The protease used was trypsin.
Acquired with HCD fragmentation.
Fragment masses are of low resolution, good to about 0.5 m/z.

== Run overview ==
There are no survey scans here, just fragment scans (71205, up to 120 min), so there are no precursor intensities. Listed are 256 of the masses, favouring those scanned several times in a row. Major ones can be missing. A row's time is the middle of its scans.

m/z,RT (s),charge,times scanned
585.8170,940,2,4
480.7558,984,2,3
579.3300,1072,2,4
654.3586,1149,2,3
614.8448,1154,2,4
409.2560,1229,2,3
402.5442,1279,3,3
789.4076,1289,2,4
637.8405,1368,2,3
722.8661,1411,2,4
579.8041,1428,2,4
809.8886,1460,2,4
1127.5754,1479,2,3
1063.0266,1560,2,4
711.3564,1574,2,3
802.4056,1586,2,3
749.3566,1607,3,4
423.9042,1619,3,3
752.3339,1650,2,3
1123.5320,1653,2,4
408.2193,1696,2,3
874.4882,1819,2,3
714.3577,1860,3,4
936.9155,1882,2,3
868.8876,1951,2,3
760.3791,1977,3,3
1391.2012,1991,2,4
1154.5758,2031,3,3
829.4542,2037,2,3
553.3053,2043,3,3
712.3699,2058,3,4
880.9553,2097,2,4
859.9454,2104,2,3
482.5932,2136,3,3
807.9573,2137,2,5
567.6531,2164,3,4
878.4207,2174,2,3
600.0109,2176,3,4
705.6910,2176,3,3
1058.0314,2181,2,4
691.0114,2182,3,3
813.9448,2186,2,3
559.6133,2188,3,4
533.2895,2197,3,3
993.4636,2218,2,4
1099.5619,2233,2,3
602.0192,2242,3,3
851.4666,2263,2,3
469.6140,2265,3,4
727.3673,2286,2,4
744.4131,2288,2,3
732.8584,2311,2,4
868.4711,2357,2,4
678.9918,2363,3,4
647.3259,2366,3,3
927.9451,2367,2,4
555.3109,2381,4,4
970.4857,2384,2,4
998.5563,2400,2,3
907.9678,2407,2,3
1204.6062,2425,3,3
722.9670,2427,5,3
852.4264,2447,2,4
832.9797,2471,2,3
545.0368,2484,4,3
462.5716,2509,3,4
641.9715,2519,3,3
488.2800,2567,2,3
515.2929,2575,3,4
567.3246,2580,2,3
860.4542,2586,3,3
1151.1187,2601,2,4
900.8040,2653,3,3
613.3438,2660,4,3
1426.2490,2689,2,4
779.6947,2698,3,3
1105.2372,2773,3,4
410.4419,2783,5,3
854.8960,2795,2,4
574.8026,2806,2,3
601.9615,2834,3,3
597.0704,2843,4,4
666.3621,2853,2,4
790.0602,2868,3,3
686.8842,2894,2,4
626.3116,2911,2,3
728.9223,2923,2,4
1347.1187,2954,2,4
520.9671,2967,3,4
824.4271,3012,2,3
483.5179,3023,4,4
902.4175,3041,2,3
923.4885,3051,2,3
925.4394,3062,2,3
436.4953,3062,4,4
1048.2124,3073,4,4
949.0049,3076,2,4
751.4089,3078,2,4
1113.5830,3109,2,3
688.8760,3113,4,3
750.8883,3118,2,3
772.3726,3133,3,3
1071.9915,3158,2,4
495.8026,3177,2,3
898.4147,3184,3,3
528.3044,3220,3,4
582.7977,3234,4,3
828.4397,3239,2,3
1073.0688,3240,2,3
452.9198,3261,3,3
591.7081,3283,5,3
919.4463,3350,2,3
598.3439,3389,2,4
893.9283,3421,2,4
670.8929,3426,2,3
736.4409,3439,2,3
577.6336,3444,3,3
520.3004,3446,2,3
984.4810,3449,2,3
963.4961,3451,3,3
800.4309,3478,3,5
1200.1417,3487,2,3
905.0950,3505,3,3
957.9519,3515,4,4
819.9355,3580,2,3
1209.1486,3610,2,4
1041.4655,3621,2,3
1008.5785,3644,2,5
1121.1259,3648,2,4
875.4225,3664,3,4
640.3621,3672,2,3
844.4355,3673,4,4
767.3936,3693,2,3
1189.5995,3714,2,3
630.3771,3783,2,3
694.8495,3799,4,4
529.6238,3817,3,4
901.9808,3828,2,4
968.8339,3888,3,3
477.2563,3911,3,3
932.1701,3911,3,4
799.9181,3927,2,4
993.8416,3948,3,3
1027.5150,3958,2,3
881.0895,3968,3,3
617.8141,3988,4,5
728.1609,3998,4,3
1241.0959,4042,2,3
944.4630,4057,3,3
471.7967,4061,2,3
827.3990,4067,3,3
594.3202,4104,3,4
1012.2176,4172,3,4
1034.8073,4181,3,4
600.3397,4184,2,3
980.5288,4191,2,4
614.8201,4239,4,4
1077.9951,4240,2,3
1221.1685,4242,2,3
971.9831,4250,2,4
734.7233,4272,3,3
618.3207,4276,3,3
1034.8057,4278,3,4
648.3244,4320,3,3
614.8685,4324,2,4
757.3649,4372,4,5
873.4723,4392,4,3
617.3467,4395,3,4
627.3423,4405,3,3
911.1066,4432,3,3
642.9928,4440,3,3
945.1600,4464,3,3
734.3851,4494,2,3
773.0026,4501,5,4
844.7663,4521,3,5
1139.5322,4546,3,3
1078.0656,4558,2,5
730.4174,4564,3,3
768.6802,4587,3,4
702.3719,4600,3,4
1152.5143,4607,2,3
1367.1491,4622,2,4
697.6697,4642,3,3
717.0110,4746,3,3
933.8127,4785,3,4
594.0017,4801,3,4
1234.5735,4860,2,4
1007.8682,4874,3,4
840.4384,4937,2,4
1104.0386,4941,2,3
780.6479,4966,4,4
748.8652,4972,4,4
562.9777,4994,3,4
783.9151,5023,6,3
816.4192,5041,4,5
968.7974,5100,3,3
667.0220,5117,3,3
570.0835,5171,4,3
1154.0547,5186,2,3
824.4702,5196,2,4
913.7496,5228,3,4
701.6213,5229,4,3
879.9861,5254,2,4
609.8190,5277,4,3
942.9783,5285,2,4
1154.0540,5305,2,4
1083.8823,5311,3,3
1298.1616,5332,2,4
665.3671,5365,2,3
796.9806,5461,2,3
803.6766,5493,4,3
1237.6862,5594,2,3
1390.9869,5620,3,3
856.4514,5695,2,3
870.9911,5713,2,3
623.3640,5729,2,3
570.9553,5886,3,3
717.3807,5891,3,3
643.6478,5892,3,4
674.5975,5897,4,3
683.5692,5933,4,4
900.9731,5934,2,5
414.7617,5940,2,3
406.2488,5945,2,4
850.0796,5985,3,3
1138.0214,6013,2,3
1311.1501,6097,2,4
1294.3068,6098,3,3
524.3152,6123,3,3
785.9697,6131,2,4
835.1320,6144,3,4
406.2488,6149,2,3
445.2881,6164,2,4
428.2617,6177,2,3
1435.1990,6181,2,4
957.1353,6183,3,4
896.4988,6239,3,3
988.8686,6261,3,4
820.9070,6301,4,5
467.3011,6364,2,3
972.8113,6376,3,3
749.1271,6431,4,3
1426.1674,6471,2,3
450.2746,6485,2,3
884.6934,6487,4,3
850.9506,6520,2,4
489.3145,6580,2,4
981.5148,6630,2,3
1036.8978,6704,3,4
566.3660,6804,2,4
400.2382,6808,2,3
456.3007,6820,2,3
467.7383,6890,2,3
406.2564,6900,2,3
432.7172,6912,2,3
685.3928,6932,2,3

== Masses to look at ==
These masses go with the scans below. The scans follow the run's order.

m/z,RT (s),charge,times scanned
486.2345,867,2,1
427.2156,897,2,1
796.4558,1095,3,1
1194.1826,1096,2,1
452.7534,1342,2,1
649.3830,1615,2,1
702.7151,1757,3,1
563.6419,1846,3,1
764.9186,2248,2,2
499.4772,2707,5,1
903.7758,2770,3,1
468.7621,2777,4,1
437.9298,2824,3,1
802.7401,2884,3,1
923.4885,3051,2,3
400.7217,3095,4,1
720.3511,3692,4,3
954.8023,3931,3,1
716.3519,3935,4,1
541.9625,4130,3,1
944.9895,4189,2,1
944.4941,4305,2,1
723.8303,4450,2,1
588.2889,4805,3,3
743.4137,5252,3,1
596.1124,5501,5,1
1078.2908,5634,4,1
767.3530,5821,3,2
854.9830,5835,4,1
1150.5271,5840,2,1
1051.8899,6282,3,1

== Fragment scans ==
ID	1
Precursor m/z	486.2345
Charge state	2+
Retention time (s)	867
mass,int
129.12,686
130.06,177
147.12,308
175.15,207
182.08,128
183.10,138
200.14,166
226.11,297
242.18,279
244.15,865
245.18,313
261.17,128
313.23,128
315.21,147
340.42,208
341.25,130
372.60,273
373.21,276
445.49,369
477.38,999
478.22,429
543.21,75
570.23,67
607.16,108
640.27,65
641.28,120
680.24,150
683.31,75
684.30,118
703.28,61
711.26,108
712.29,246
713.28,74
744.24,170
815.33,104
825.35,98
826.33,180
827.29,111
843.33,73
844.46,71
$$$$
Likeliest peptide: QVHESM[Oxidation]PK
Certainty: 99%
What each peak is: 147.12 -> y1 +K | 244.15 -> y2 +P | 478.22 -> y4 +SM[Oxidation] | 607.16 -> y5 +E | 744.24 -> y6 +H | 372.60 -> y6++ | 843.33 -> y7 +V | 825.35 -> b7 | 129.12 -> y1-H2O | 226.11 -> y2-H2O | 826.33 -> y7-NH3 | 711.26 -> b6-NH3 | 200.14 -> a2 | 477.38 -> p-H2O++ | 827.29 -> y7-NH3 M+1

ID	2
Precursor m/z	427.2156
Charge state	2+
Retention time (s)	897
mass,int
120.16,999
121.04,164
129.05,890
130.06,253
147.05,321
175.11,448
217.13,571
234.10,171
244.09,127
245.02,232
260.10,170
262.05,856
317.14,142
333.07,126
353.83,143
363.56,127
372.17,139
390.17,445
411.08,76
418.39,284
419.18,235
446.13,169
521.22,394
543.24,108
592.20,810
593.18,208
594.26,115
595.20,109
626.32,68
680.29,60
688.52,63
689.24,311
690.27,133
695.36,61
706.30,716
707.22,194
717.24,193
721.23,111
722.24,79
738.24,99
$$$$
Likeliest peptide: FNAMKDK
Certainty: 99%
What each peak is: 147.05 -> y1 +K | 390.17 -> y3 +KD | 521.22 -> y4 +M | 706.30 -> y6 +NA | 353.83 -> y6++ | 333.07 -> b3 +FNA | 129.05 -> y1-H2O | 372.17 -> y3-H2O | 446.13 -> b4-H2O | 234.10 -> a2 | 244.09 -> b2-H2O or y2-H2O | 245.02 -> b2-NH3 or y2-NH3 | 262.05 -> y2 or b2 | 592.20 -> y5 or b5 | 689.24 -> b6-H2O or y6-NH3 | 418.39 -> p-H2O++

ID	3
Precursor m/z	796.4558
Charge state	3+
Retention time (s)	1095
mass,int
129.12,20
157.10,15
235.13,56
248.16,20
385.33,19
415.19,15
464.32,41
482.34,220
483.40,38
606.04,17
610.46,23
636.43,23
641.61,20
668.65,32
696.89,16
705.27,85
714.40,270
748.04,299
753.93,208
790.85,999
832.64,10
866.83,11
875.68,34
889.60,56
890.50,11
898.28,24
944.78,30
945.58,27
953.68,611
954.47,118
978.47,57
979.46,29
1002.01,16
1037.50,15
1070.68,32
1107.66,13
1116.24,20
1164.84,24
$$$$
Likeliest peptide: REEIERGQVLAKPGTIKPHTK
Certainty: 99%
What each peak is: 482.34 -> y4 | 610.46 -> y5 +K | 641.61 -> b11++ | 705.27 -> b12++ +K | 753.93 -> b13++ +P | 889.60 -> b16++ +GTI | 953.68 -> b17++ +K | 668.65 -> b18+++ +P | 1070.68 -> b19++ +H | 714.40 -> b19+++ | 748.04 -> b20+++ +T | 944.78 -> b17-H2O++ | 790.85 -> p-H2O+++ | 483.40 -> y4 M+1

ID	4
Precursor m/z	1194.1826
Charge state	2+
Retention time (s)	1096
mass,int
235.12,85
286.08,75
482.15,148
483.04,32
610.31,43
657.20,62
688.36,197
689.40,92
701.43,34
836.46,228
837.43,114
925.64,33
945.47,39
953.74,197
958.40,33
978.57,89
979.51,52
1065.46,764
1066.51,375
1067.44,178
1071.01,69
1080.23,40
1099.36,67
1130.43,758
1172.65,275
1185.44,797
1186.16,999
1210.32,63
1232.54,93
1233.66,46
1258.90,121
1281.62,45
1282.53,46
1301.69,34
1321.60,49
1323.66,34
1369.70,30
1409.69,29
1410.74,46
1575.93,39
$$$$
The same neutral mass as scan 3, in a different charge state and at about the same time. Shared peaks include scan 3's b17++, y4 and y5.
Likeliest peptide: REEIERGQVLAKPGTIKPHTK
Certainty: 90%
What each peak is: 482.15 -> y4 | 610.31 -> y5 +K | 978.57 -> y9 | 286.08 -> b2 +RE | 657.20 -> b5 +EIE | 1281.62 -> b11 | 1409.69 -> b12 +K | 953.74 -> b17++ | 1185.44 -> p-H2O++ | 1186.16 -> p-NH3++ | 483.04 -> y4 M+1 | 979.51 -> y9 M+1

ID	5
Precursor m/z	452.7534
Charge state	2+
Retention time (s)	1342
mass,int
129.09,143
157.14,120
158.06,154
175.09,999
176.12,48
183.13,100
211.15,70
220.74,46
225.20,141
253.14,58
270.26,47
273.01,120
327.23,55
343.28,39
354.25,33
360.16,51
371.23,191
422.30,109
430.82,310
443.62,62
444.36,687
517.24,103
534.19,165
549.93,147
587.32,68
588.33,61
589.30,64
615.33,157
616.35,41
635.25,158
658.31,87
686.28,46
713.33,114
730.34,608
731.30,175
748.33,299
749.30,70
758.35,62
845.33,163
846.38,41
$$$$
Likeliest peptide: RLTPFDR
Certainty: 99%
What each peak is: 175.09 -> y1 +R | 534.19 -> y4 +PFD | 635.25 -> y5 +T | 748.33 -> y6 +L | 270.26 -> b2 +RL | 371.23 -> b3 +T | 615.33 -> b5 +PF | 730.34 -> b6 +D | 157.14 -> y1-H2O | 158.06 -> y1-NH3 | 273.01 -> y2-NH3 | 517.24 -> y4-NH3 | 253.14 -> b2-NH3 | 354.25 -> b3-NH3 | 713.33 -> b6-NH3 | 129.09 -> a1 | 343.28 -> a3 | 587.32 -> a5 | 443.62 -> p-H2O++ | 616.35 -> b5 M+1 | 749.30 -> y6 M+1

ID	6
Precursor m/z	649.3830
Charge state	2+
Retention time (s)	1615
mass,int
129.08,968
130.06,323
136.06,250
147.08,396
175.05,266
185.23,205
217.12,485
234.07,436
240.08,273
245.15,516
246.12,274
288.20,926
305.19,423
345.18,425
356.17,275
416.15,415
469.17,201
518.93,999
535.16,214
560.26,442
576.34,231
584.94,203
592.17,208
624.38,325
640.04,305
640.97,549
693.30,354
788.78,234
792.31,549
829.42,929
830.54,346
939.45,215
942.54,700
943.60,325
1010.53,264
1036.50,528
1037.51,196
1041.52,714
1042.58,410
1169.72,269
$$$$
Likeliest peptide: KQVIGQVAADLR
Certainty: 99%
What each peak is: 175.05 -> y1 +R | 288.20 -> y2 +L | 829.42 -> y8 | 942.54 -> y9 +I | 1041.52 -> y10 +V | 1169.72 -> y11 +Q | 356.17 -> b3 +KQV | 469.17 -> b4 +I | 1010.53 -> b10 | 576.34 -> y11-H2O++ | 240.08 -> b2-NH3 | 640.04 -> p-H2O++ | 830.54 -> y8 M+1 | 943.60 -> y9 M+1 | 1042.58 -> y10 M+1

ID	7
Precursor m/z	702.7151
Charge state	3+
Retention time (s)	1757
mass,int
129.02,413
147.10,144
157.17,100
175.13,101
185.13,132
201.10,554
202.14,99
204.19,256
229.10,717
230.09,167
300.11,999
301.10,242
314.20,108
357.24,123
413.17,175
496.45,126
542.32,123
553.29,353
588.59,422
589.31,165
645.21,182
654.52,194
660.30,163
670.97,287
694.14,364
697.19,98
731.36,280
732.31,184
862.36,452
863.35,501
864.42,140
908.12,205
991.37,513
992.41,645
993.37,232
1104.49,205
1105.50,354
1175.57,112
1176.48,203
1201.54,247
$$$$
Likeliest peptide: YKDGTELELKESDIKPLK
Certainty: 70%
What each peak is: 147.10 -> y1 +K | 357.24 -> y3 +PL | 300.11 -> y5++ +IK | 908.12 -> y16++ | 204.19 -> b3++ +YKD | 694.14 -> b6 +GTE | 589.31 -> b10++ | 129.02 -> y1-H2O

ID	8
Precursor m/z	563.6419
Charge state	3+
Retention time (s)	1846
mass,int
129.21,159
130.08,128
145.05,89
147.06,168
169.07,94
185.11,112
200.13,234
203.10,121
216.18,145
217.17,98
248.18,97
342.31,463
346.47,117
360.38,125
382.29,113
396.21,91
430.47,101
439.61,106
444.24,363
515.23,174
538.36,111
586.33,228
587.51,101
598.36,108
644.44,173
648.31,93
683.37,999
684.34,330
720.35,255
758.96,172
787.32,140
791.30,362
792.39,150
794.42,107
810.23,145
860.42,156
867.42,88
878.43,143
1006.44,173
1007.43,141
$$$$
Likeliest peptide: [Acetyl]-MLKFSAASQPAAPVTK
Certainty: 40%
What each peak is: 147.06 -> y1 +K | 248.18 -> y2 +T | 444.24 -> y4 +PV | 515.23 -> y5 +A | 586.33 -> y6 +A | 683.37 -> y7 +P | 342.31 -> y7++ | 720.35 -> b6 | 791.30 -> b7 +A | 396.21 -> b7++ | 878.43 -> b8 +S | 439.61 -> b8++ | 1006.44 -> b9 +Q | 794.42 -> y8-NH3 | 860.42 -> b8-H2O | 587.51 -> y6 M+1 | 684.34 -> y7 M+1 | 792.39 -> b7 M+1 | 1007.43 -> b9 M+1

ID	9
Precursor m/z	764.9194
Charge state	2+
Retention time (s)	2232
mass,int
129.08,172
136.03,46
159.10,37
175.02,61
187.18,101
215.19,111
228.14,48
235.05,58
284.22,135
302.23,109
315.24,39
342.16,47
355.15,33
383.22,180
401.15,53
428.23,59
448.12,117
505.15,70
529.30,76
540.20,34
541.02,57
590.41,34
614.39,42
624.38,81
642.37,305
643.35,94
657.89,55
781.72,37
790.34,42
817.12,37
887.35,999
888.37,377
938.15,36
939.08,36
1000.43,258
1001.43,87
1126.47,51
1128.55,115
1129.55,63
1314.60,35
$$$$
Likeliest peptide: TLSVKIPAGVDTGDR
Certainty: 99%
What each peak is: 175.02 -> y1 +R | 448.12 -> y4 +TGD | 790.34 -> y8 | 887.35 -> y9 +P | 1000.43 -> y10 +I | 1128.55 -> y11 +K | 1314.60 -> y13 +SV | 657.89 -> y13++ | 215.19 -> b2 +TL | 302.23 -> b3 +S | 401.15 -> b4 +V | 529.30 -> b5 +K | 642.37 -> b6 +I | 284.22 -> b3-H2O | 383.22 -> b4-H2O | 624.38 -> b6-H2O | 187.18 -> a2 | 643.35 -> b6 M+1 | 888.37 -> y9 M+1 | 1001.43 -> y10 M+1 | 1129.55 -> y11 M+1

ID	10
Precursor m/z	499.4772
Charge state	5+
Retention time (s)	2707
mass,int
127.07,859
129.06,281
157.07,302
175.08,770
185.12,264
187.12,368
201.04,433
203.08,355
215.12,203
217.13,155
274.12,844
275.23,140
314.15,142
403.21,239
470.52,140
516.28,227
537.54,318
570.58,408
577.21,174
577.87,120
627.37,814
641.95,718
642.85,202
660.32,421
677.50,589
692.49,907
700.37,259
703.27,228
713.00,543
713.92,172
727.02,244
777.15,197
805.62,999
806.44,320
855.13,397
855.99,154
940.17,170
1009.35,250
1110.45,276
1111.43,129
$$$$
Likeliest peptide: AMLAEVGLVGKAPGRYNLHLGGNR
Certainty: 99%
What each peak is: 175.08 -> y1 +R | 403.21 -> y4 +GGN | 677.50 -> y12++ | 713.00 -> y13++ +A | 777.15 -> y14++ +K | 805.62 -> y15++ +G | 537.54 -> y15+++ | 855.13 -> y16++ +V | 940.17 -> y18++ +GL | 627.37 -> y18+++ | 703.27 -> y20+++ +EV | 727.02 -> y21+++ +A | 203.08 -> b2 +AM | 157.07 -> y1-H2O | 185.12 -> b2-H2O | 516.28 -> y5 or b5 | 570.58 -> y16+++ or b12++ | 660.32 -> y19+++ or b19+++

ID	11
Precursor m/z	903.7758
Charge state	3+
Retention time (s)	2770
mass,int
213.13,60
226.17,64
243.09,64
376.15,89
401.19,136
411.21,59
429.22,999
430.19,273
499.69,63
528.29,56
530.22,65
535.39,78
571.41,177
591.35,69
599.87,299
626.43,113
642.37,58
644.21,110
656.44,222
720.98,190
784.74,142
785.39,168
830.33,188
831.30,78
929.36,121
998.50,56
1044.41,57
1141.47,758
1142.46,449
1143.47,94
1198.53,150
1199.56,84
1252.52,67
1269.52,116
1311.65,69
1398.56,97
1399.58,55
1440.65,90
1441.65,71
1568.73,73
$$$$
Likeliest peptide: KERLEEVNAELEQPDVWNEPER
Certainty: 99%
What each peak is: 401.19 -> y3 +PER | 530.22 -> y4 +E | 644.21 -> y5 +N | 830.33 -> y6 +W | 929.36 -> y7 +V | 1044.41 -> y8 +D | 1141.47 -> y9 +P | 571.41 -> y9++ | 1269.52 -> y10 +Q | 1398.56 -> y11 +E | 785.39 -> b6 | 998.50 -> b8 +VN | 499.69 -> b8++ | 535.39 -> b9++ +A | 1198.53 -> b10 +E | 599.87 -> b10++ | 1311.65 -> b11 +L | 1440.65 -> b12 +E | 720.98 -> b12++ | 1568.73 -> b13 +Q | 784.74 -> b13++ | 1252.52 -> y10-NH3 | 656.44 -> b11++ or b5 | 831.30 -> y6 M+1 | 1142.46 -> y9 M+1 | 1199.56 -> b10 M+1 | 1399.58 -> y11 M+1 | 1441.65 -> b12 M+1

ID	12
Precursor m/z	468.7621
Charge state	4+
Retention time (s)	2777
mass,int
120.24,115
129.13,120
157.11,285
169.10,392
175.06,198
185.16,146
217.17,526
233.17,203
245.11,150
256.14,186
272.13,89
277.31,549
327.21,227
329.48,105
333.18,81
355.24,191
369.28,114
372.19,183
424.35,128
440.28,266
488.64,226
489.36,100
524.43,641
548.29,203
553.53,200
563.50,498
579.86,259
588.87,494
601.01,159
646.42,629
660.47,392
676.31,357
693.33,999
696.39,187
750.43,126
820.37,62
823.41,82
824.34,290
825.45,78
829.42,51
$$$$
Likeliest peptide: ALK[Acetyl]LLDEAERLGSTSAR
Certainty: 65%
Other candidates: [Acetyl]-ALKLLDEAERLGSTSAR (prob. 20%)
What each peak is (best match): 175.06 -> y1 +R | 333.18 -> y3 +SA | 424.35 -> y8++ | 488.64 -> y9++ +E | 524.43 -> y10++ +A | 588.87 -> y11++ +E | 646.42 -> y12++ +D | 563.50 -> y15+++ +K[Acetyl]LL | 185.16 -> b2 +AL | 355.24 -> b3 +K[Acetyl] | 696.39 -> b6 +LLD | 676.31 -> b12++ | 829.42 -> y8-H2O | 579.86 -> y11-H2O++ | 750.43 -> y14-H2O++ | 327.21 -> a3 | 157.11 -> a2 or y1-H2O

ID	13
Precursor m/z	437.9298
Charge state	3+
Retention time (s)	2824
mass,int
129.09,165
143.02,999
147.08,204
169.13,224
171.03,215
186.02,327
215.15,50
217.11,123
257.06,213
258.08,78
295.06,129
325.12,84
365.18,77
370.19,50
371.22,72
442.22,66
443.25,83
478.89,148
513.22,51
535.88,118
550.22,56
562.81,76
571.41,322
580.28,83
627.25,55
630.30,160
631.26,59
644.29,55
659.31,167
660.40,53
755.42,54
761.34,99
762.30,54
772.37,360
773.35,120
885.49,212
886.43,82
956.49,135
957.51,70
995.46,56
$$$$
Likeliest peptide: GIANALLNRLEK
Certainty: 99%
What each peak is: 147.08 -> y1 +K | 659.31 -> y5 | 772.37 -> y6 +L | 885.49 -> y7 +L | 443.25 -> y7++ | 956.49 -> y8 +A | 478.89 -> y8++ | 535.88 -> y9++ +N | 571.41 -> y10++ +A | 171.03 -> b2 +GI | 129.09 -> y1-H2O | 371.22 -> y3-H2O | 755.42 -> y6-NH3 | 143.02 -> a2 | 660.40 -> y5 M+1 | 773.35 -> y6 M+1 | 886.43 -> y7 M+1 | 957.51 -> y8 M+1

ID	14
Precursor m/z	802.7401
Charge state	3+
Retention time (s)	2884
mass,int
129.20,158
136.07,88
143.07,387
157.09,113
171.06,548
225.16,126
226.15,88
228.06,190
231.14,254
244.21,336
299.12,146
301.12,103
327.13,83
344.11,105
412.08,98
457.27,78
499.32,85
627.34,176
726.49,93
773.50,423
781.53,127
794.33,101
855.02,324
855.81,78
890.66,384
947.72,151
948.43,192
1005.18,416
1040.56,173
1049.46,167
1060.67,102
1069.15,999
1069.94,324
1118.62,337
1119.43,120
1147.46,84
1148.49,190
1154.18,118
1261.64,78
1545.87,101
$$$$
Likeliest peptide: VAVGANDAYGQYDENLVQRVPK
Certainty: 99%
What each peak is: 244.21 -> y2 +PK | 499.32 -> y4 +RV | 726.49 -> y6 +VQ | 1545.87 -> y13 | 773.50 -> y13++ | 855.02 -> y14++ +Y | 948.43 -> y16++ +DA | 1005.18 -> y17++ +N | 1040.56 -> y18++ +A | 1069.15 -> y19++ +G | 1118.62 -> y20++ +V | 1154.18 -> y21++ +A | 171.06 -> b2 +VA | 327.13 -> b4 +VG | 129.20 -> y1-H2O | 143.07 -> a2 | 299.12 -> a4 | 627.34 -> y5 or b7 | 890.66 -> y15++ or b17++ | 136.07 -> imm. Y

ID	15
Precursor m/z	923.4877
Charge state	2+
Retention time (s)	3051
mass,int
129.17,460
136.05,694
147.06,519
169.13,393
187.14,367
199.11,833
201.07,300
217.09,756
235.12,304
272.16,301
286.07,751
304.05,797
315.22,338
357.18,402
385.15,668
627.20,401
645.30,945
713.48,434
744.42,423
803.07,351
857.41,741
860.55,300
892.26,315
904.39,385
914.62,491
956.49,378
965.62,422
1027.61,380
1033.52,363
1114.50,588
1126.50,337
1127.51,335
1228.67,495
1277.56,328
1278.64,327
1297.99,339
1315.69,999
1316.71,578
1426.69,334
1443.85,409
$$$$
Likeliest peptide: SESVQSNSAVLVHFTLK
Certainty: 99%
What each peak is: 147.06 -> y1 +K | 645.30 -> y5 | 744.42 -> y6 +V | 857.41 -> y7 +L | 956.49 -> y8 +V | 1027.61 -> y9 +A | 1114.50 -> y10 +S | 1228.67 -> y11 +N | 1315.69 -> y12 +S | 1443.85 -> y13 +Q | 217.09 -> b2 +SE | 304.05 -> b3 +S | 199.11 -> b2-H2O | 286.07 -> b3-H2O | 385.15 -> b4-H2O | 914.62 -> p-H2O++ | 1316.71 -> y12 M+1

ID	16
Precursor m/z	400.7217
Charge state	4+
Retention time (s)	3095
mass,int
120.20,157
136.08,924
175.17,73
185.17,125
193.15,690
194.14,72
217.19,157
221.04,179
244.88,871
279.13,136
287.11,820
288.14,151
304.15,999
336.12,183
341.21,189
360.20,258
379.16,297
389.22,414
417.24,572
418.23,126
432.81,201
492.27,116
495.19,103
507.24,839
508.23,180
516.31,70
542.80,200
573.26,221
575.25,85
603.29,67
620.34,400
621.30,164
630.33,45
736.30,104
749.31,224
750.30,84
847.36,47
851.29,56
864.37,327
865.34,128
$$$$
Likeliest peptide: FRIVGYDEIFGRK
Certainty: 99%
What each peak is: 360.20 -> y3 +GRK | 507.24 -> y4 +F | 620.34 -> y5 +I | 749.31 -> y6 +E | 864.37 -> y7 +D | 432.81 -> y7++ | 542.80 -> y9++ +GY | 304.15 -> b2 +FR | 417.24 -> b3 +I | 516.31 -> b4 +V | 573.26 -> b5 +G | 736.30 -> b6 +Y | 851.29 -> b7 +D | 603.29 -> y5-NH3 | 847.36 -> y7-NH3 | 389.22 -> a3 | 287.11 -> b5++ or b2-NH3 | 136.08 -> imm. Y | 418.23 -> b3 M+1 | 508.23 -> y4 M+1 | 621.30 -> y5 M+1 | 750.30 -> y6 M+1 | 865.34 -> y7 M+1

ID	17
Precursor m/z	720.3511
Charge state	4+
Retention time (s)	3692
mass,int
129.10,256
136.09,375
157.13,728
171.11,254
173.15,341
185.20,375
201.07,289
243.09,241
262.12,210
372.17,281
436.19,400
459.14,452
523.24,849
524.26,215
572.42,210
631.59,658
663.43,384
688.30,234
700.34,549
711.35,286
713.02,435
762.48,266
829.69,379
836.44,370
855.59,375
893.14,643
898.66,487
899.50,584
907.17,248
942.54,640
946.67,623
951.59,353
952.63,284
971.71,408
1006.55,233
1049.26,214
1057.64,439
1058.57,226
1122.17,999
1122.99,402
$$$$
Likeliest peptide: ALDALRQVGLENYAHSYPDELSGGM[Oxidation]R
Certainty: 90%
What each peak is: 436.19 -> y4 | 523.24 -> y5 +S | 262.12 -> y5++ | 1006.55 -> y18++ | 185.20 -> b2 +AL | 951.59 -> b17++ | 1057.64 -> b19++ +PD | 1122.17 -> b20++ +E | 157.13 -> a2 or y1-H2O | 136.09 -> imm. Y | 524.26 -> y5 M+1

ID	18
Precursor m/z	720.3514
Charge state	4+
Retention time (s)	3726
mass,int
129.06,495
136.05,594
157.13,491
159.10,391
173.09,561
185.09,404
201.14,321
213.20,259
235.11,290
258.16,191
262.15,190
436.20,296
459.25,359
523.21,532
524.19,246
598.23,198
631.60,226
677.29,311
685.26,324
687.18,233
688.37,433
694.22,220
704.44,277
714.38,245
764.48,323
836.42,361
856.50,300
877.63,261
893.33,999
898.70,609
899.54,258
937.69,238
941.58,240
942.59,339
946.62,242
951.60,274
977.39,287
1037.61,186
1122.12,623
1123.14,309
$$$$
The same precursor as scan 17. The peaks in common include that scan's b2, b17++, b20++, y4, y5 and y5++.
Likeliest peptide: ALDALRQVGLENYAHSYPDELSGGM[Oxidation]R
Certainty: 90%
What each peak is: 436.20 -> y4 | 523.21 -> y5 +S | 262.15 -> y5++ | 977.39 -> y9 | 704.44 -> y19+++ | 898.70 -> y24+++ | 185.09 -> b2 +AL | 1037.61 -> b10 | 951.60 -> b17++ | 1122.12 -> b20++ +PDE | 942.59 -> b17-H2O++ | 157.13 -> a2 or y1-H2O | 136.05 -> imm. Y | 524.19 -> y5 M+1

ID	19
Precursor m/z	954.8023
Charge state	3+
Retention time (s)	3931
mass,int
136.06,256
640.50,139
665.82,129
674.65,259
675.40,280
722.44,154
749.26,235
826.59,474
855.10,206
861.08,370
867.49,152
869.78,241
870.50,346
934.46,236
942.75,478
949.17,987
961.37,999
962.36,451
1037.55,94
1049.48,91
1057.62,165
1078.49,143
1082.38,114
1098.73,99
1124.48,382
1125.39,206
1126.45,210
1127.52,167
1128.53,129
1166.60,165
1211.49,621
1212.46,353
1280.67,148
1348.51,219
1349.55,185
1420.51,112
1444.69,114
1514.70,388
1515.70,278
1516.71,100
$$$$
Likeliest peptide: ALDALRQVGLENYAHSYPDELSGGMR
Certainty: 90%
What each peak is: 749.26 -> y7 | 961.37 -> y9 +PD | 1124.48 -> y10 +Y | 1211.49 -> y11 +S | 1348.51 -> y12 +H | 674.65 -> y12++ | 855.10 -> y23+++ | 867.49 -> b8 | 1037.55 -> b10 +GL | 1166.60 -> b11 +E | 1280.67 -> b12 +N | 722.44 -> b13++ +Y | 1514.70 -> b14 +A | 826.59 -> b15++ +H | 869.78 -> b16++ +S | 1057.62 -> b19++ +YPD | 861.08 -> b16-H2O++ | 136.06 -> imm. Y | 962.36 -> y9 M+1 | 1125.39 -> y10 M+1 | 1212.46 -> y11 M+1 | 1349.55 -> y12 M+1 | 1515.70 -> b14 M+1

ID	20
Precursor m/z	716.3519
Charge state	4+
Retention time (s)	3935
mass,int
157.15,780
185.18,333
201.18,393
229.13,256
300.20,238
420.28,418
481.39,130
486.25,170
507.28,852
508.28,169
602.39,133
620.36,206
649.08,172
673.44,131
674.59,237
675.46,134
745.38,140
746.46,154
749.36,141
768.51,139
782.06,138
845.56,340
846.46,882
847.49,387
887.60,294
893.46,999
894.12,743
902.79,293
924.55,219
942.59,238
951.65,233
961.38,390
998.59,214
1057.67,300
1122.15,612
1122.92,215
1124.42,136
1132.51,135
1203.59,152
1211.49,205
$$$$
The same neutral mass as scan 19, in a different charge state and at about the same time. Recurring here: that scan's b19++, y7, y9, y10 and y11.
Likeliest peptide: ALDALRQVGLENYAHSYPDELSGGMR
Certainty: 99%
What each peak is: 420.28 -> y4 | 507.28 -> y5 +S | 620.36 -> y6 +L | 749.36 -> y7 +E | 961.38 -> y9 +PD | 481.39 -> y9++ | 1124.42 -> y10 +Y | 1211.49 -> y11 +S | 998.59 -> y18++ | 893.46 -> y24+++ | 185.18 -> b2 +AL | 300.20 -> b3 +D | 768.51 -> b7 | 924.55 -> b9 +VG | 951.65 -> b17++ | 1057.67 -> b19++ +PD | 1122.15 -> b20++ +E | 602.39 -> y6-H2O | 846.46 -> y8-H2O | 942.59 -> b17-H2O++ | 157.15 -> a2 or y1-H2O | 508.28 -> y5 M+1 | 847.49 -> y8-H2O M+1

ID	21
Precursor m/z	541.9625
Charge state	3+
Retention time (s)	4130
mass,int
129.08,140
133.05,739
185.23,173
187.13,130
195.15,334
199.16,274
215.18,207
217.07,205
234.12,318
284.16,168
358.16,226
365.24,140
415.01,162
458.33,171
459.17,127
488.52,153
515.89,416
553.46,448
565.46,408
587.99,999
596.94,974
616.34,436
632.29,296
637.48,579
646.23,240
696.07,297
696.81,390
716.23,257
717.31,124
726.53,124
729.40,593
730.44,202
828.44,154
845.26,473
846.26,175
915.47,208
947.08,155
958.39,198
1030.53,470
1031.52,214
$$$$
Likeliest peptide: ILDDLRHLESVVTN
Certainty: 99%
What each peak is: 133.05 -> y1 +N | 234.12 -> y2 +T | 726.53 -> b6 | 553.46 -> b9++ +HLE | 596.94 -> b10++ +S | 646.23 -> b11++ +V | 696.07 -> b12++ +V | 217.07 -> y2-NH3 | 587.99 -> b10-H2O++ | 637.48 -> b11-H2O++ | 199.16 -> a2

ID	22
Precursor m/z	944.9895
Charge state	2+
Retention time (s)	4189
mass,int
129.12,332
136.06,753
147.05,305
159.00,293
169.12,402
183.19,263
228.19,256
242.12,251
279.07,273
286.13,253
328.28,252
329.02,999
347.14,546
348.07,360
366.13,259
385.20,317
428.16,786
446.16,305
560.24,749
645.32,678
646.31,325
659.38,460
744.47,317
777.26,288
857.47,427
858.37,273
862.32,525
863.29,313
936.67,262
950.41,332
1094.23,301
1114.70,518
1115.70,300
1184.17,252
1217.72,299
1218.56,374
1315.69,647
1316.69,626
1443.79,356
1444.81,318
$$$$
Compared with scan 15, this peptide measures about 43.00 Da heavier. Recurring here: that scan's y1, y5, y6, y7, y10, y12 and y13. Shifted by that mass: that scan's b3 to 347.14.
Likeliest peptide: [Carbamyl]-SESVQSNSAVLVHFTLK
Certainty: 85%
What each peak is: 147.05 -> y1 +K | 645.32 -> y5 | 744.47 -> y6 +V | 857.47 -> y7 +L | 1114.70 -> y10 +SAV | 1315.69 -> y12 +SN | 1443.79 -> y13 +Q | 347.14 -> b3 +[Carbamyl]-SES | 446.16 -> b4 +V | 862.32 -> b8 | 129.12 -> y1-H2O | 329.02 -> b3-H2O | 428.16 -> b4-H2O | 242.12 -> y2-H2O or b2-H2O | 936.67 -> p-NH3++ | 646.31 -> y5 M+1 | 858.37 -> y7 M+1 | 863.29 -> b8 M+1 | 1115.70 -> y10 M+1 | 1316.69 -> y12 M+1 | 1444.81 -> y13 M+1

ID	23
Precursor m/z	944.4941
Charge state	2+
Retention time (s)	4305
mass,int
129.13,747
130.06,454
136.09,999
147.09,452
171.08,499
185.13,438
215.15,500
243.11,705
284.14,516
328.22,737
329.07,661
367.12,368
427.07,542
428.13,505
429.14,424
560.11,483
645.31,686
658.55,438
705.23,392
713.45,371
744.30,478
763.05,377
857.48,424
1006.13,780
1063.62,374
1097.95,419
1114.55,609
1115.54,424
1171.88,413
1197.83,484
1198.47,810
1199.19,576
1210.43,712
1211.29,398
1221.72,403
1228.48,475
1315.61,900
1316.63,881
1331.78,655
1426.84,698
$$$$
Compared with scan 15, this peptide measures about 42.01 Da heavier. Shared peaks include that scan's y1, y5, y6, y7, y10, y11 and y12.
Likeliest peptide: [Acetyl]-SESVQSNSAVLVHFTLK
Certainty: 99%
What each peak is: 147.09 -> y1 +K | 645.31 -> y5 | 744.30 -> y6 +V | 857.48 -> y7 +L | 1114.55 -> y10 +SAV | 1228.48 -> y11 +N | 1315.61 -> y12 +S | 658.55 -> y12++ | 427.07 -> b4-H2O | 1115.54 -> y10 M+1 | 1316.63 -> y12 M+1

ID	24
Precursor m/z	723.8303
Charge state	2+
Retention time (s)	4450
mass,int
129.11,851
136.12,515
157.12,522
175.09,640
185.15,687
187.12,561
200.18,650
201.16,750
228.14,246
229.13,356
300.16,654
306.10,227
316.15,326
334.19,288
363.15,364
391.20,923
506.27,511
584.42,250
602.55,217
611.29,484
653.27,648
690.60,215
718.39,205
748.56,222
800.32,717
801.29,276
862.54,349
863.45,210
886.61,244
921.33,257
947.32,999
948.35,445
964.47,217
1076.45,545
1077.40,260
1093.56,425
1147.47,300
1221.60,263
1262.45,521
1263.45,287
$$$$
Likeliest peptide: LADAEFFFN[Deamidated]TDR
Certainty: 99%
What each peak is: 175.09 -> y1 +R | 391.20 -> y3 +TD | 506.27 -> y4 +N[Deamidated] | 653.27 -> y5 +F | 800.32 -> y6 +F | 947.32 -> y7 +F | 1076.45 -> y8 +E | 1147.47 -> y9 +A | 1262.45 -> y10 +D | 185.15 -> b2 +LA | 300.16 -> b3 +D | 157.12 -> a2 | 801.29 -> y6 M+1 | 948.35 -> y7 M+1 | 1077.40 -> y8 M+1 | 1263.45 -> y10 M+1

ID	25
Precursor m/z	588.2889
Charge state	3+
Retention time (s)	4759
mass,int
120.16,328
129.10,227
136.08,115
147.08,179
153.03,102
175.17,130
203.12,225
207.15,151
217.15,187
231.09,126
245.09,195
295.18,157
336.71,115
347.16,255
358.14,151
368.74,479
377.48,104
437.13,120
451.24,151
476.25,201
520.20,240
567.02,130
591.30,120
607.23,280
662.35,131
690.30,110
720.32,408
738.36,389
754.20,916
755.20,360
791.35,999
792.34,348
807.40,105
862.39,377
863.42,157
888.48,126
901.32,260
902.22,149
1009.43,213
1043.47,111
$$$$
Likeliest peptide: RESFSM[Oxidation]FAAMLESLK
Certainty: 99%
What each peak is: 147.08 -> y1 +K | 347.16 -> y3 +SL | 476.25 -> y4 +E | 720.32 -> y6 +ML | 791.35 -> y7 +A | 862.39 -> y8 +A | 1009.43 -> y9 +F | 520.20 -> b4 | 607.23 -> b5 +S | 754.20 -> b6 +M[Oxidation] | 901.32 -> b7 +F | 451.24 -> b7++ | 1043.47 -> b9 +AA | 129.10 -> a1 or y1-H2O | 295.18 -> y5++ or b5-H2O++ | 120.16 -> imm. F | 755.20 -> b6 M+1 | 792.34 -> y7 M+1 | 863.42 -> y8 M+1 | 902.22 -> b7 M+1

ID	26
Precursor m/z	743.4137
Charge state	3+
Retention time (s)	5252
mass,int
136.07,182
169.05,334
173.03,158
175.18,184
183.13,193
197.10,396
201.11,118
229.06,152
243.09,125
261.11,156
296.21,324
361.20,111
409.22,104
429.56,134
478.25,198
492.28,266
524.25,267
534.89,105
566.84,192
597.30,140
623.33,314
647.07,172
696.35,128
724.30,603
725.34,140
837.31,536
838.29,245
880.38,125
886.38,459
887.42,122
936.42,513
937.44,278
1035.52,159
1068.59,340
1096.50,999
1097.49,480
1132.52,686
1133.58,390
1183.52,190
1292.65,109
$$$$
Likeliest peptide: TDSIEK[Acetyl]GLPIPVVITVYADR
Certainty: 35%
Other candidates: [Acetyl]-TDSIEKGLPIPVVITVYADR (prob. 20%)
What each peak is (best match): 175.18 -> y1 +R | 361.20 -> y3 +AD | 524.25 -> y4 +Y | 724.30 -> y6 +TV | 837.31 -> y7 +I | 936.42 -> y8 +V | 1035.52 -> y9 +V | 1132.52 -> y10 +P | 566.84 -> y10++ | 886.38 -> b8 | 492.28 -> b9++ +P | 1096.50 -> b10 +I | 597.30 -> b11++ +P | 1292.65 -> b12 +V | 647.07 -> b12++ | 696.35 -> b13++ +V | 623.33 -> y5 or y11++ | 136.07 -> imm. Y | 725.34 -> y6 M+1 | 838.29 -> y7 M+1 | 887.42 -> b8 M+1 | 937.44 -> y8 M+1 | 1097.49 -> b10 M+1 | 1133.58 -> y10 M+1

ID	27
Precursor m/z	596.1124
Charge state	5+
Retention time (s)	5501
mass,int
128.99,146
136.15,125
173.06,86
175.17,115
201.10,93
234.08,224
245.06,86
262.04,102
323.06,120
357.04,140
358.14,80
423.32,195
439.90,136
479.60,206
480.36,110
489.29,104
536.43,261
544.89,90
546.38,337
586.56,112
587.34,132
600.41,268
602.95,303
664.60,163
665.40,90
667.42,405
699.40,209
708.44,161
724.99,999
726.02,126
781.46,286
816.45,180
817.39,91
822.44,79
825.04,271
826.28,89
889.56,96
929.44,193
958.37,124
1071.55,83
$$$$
Likeliest peptide: ANHPRPGDIIQESLDELNVSLREFAR
Certainty: 99%
What each peak is: 175.17 -> y1 +R | 439.90 -> y7++ | 489.29 -> y8++ +V | 546.38 -> y9++ +N | 602.95 -> y10++ +L | 724.99 -> y12++ +DE | 781.46 -> y13++ +L | 825.04 -> y14++ +S | 889.56 -> y15++ +E | 323.06 -> b3 +ANH | 423.32 -> b8++ | 958.37 -> b9 +I | 479.60 -> b9++ | 1071.55 -> b10 +I | 536.43 -> b10++ | 600.41 -> b11++ +Q | 708.44 -> b13++ +ES | 822.44 -> b15++ +LD | 699.40 -> b13-H2O++ | 667.42 -> b18+++ or y11++

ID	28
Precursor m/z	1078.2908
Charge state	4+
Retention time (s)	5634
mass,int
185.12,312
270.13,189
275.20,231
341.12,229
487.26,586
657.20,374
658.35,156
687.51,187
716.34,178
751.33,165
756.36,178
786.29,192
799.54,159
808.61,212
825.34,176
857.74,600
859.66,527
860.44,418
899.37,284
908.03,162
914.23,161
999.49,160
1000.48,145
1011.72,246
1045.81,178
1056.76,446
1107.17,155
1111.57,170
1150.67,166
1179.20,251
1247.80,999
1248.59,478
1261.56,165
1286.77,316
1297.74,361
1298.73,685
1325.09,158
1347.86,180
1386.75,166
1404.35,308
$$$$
Likeliest peptide: VLSDNEKLMDDLGANVTPAIYYMSKENTLQQAVGLPDQK as its M+1 isotope
Certainty: 85%
What each peak is: 275.20 -> y2 +QK | 487.26 -> y4 +PD | 657.20 -> y6 +GL | 756.36 -> y7 +V | 1297.74 -> y12 | 1107.17 -> y19++ | 1247.80 -> y22++ +PAI | 1347.86 -> y24++ +VT | 786.29 -> b7 | 899.37 -> b8 +L | 687.51 -> b12++ | 716.34 -> b13++ +G | 751.33 -> b14++ +A | 808.61 -> b15++ +N | 857.74 -> b16++ +V | 185.12 -> a2 | 1404.35 -> y38+++ or y25++

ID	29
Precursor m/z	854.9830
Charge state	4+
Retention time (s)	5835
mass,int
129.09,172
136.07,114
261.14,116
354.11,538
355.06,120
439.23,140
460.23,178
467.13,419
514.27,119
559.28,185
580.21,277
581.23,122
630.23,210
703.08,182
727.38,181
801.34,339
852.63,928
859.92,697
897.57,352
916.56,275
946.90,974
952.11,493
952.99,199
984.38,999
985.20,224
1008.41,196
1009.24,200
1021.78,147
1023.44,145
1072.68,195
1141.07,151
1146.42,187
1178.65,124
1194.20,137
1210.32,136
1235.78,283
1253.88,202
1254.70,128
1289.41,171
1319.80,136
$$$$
Likeliest peptide: TDHILFIASGAFQIAKPSDLIPELQGRLPIR
Certainty: 99%
What each peak is: 1178.65 -> y10 | 703.08 -> y12++ +LI | 852.63 -> y15++ +PSD | 916.56 -> y16++ +K | 952.11 -> y17++ +A | 1008.41 -> y18++ +I | 1072.68 -> y19++ +Q | 1146.42 -> y20++ +F | 1210.32 -> y22++ +GA | 1253.88 -> y23++ +S | 1289.41 -> y24++ +A | 859.92 -> y24+++ | 946.90 -> y26+++ +FI | 984.38 -> y27+++ +L | 354.11 -> b3 +TDH | 467.13 -> b4 +I | 580.21 -> b5 +L | 727.38 -> b6 +F | 439.23 -> a4 | 897.57 -> y25+++ or b17-NH3++ | 355.06 -> b3 M+1 | 581.23 -> b5 M+1

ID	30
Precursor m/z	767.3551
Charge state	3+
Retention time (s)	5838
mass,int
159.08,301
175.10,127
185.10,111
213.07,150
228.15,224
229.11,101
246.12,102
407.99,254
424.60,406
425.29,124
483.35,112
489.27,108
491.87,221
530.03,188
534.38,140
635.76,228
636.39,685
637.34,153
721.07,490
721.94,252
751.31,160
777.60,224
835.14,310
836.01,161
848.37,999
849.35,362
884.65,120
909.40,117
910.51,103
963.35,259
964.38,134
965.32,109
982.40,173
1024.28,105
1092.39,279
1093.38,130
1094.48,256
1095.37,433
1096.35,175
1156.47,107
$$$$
Likeliest peptide: WPLAHMMDLLEDPDFNEAR
Certainty: 99%
What each peak is: 175.10 -> y1 +R | 246.12 -> y2 +A | 489.27 -> y4 +NE | 636.39 -> y5 +F | 751.31 -> y6 +D | 848.37 -> y7 +P | 424.60 -> y7++ | 963.35 -> y8 +D | 1092.39 -> y9 +E | 982.40 -> b8 | 491.87 -> b8++ | 1095.37 -> b9 +L | 228.15 -> y2-H2O | 159.08 -> imm. W | 637.34 -> y5 M+1 | 849.35 -> y7 M+1 | 1093.38 -> y9 M+1 | 1096.35 -> b9 M+1

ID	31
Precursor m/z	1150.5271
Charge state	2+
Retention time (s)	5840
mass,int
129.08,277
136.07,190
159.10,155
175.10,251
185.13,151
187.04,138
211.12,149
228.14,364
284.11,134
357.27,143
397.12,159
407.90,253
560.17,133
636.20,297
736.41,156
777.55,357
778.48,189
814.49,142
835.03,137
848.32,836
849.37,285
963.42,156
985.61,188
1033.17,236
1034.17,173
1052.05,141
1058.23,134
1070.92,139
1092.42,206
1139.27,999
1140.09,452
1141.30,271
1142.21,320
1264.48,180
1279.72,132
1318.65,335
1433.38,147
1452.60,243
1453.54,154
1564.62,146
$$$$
Same neutral mass as scan 30, in a different charge state and at about the same time. Shared peaks include scan 30's y1, y5, y7, y8 and y9.
Likeliest peptide: WPLAHMMDLLEDPDFNEAR
Certainty: 99%
What each peak is: 175.10 -> y1 +R | 636.20 -> y5 | 848.32 -> y7 +PD | 963.42 -> y8 +D | 1092.42 -> y9 +E | 1318.65 -> y11 +LL | 1564.62 -> y13 +MD | 284.11 -> b2 +WP | 397.12 -> b3 +L | 736.41 -> b6 +AHM | 1452.60 -> b12 | 228.14 -> y2-H2O | 1453.54 -> b12 M+1

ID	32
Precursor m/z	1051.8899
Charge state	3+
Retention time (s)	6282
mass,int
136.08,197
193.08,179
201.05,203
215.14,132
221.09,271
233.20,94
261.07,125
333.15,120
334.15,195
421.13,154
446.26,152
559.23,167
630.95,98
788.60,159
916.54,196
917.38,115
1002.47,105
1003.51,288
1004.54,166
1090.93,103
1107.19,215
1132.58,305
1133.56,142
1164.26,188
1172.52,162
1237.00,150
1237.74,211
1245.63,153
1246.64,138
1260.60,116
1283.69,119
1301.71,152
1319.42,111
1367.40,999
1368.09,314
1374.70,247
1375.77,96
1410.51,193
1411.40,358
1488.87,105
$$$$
Likeliest peptide: none found

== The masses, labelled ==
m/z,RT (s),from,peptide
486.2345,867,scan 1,QVHESM[Oxidation]PK
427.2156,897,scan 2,FNAMKDK
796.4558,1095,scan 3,REEIERGQVLAKPGTIKPHTK
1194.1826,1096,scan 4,REEIERGQVLAKPGTIKPHTK
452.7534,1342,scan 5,RLTPFDR
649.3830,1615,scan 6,KQVIGQVAADLR
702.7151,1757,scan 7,YKDGTELELKESDIKPLK (uncertain)
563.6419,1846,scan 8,[Acetyl]-MLKFSAASQPAAPVTK (only a guess)
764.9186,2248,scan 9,TLSVKIPAGVDTGDR
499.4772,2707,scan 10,AMLAEVGLVGKAPGRYNLHLGGNR
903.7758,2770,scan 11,KERLEEVNAELEQPDVWNEPER
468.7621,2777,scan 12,ALK[Acetyl]LLDEAERLGSTSAR (site uncertain)
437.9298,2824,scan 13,GIANALLNRLEK
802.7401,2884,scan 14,VAVGANDAYGQYDENLVQRVPK
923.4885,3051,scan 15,SESVQSNSAVLVHFTLK
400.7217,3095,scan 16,FRIVGYDEIFGRK
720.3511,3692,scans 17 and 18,ALDALRQVGLENYAHSYPDELSGGM[Oxidation]R
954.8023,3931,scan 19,ALDALRQVGLENYAHSYPDELSGGMR
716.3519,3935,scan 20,ALDALRQVGLENYAHSYPDELSGGMR
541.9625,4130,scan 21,ILDDLRHLESVVTN
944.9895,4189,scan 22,[Carbamyl]-SESVQSNSAVLVHFTLK
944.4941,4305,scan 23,[Acetyl]-SESVQSNSAVLVHFTLK
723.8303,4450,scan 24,LADAEFFFN[Deamidated]TDR
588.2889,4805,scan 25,RESFSM[Oxidation]FAAMLESLK
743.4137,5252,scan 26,TDSIEK[Acetyl]GLPIPVVITVYADR (only a guess)
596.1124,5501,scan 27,ANHPRPGDIIQESLDELNVSLREFAR
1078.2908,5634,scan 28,VLSDNEKLMDDLGANVTPAIYYMSKENTLQQAVGLPDQK as its M+1 isotope
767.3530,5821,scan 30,WPLAHMMDLLEDPDFNEAR
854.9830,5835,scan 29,TDHILFIASGAFQIAKPSDLIPELQGRLPIR
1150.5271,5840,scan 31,WPLAHMMDLLEDPDFNEAR
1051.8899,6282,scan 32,unknown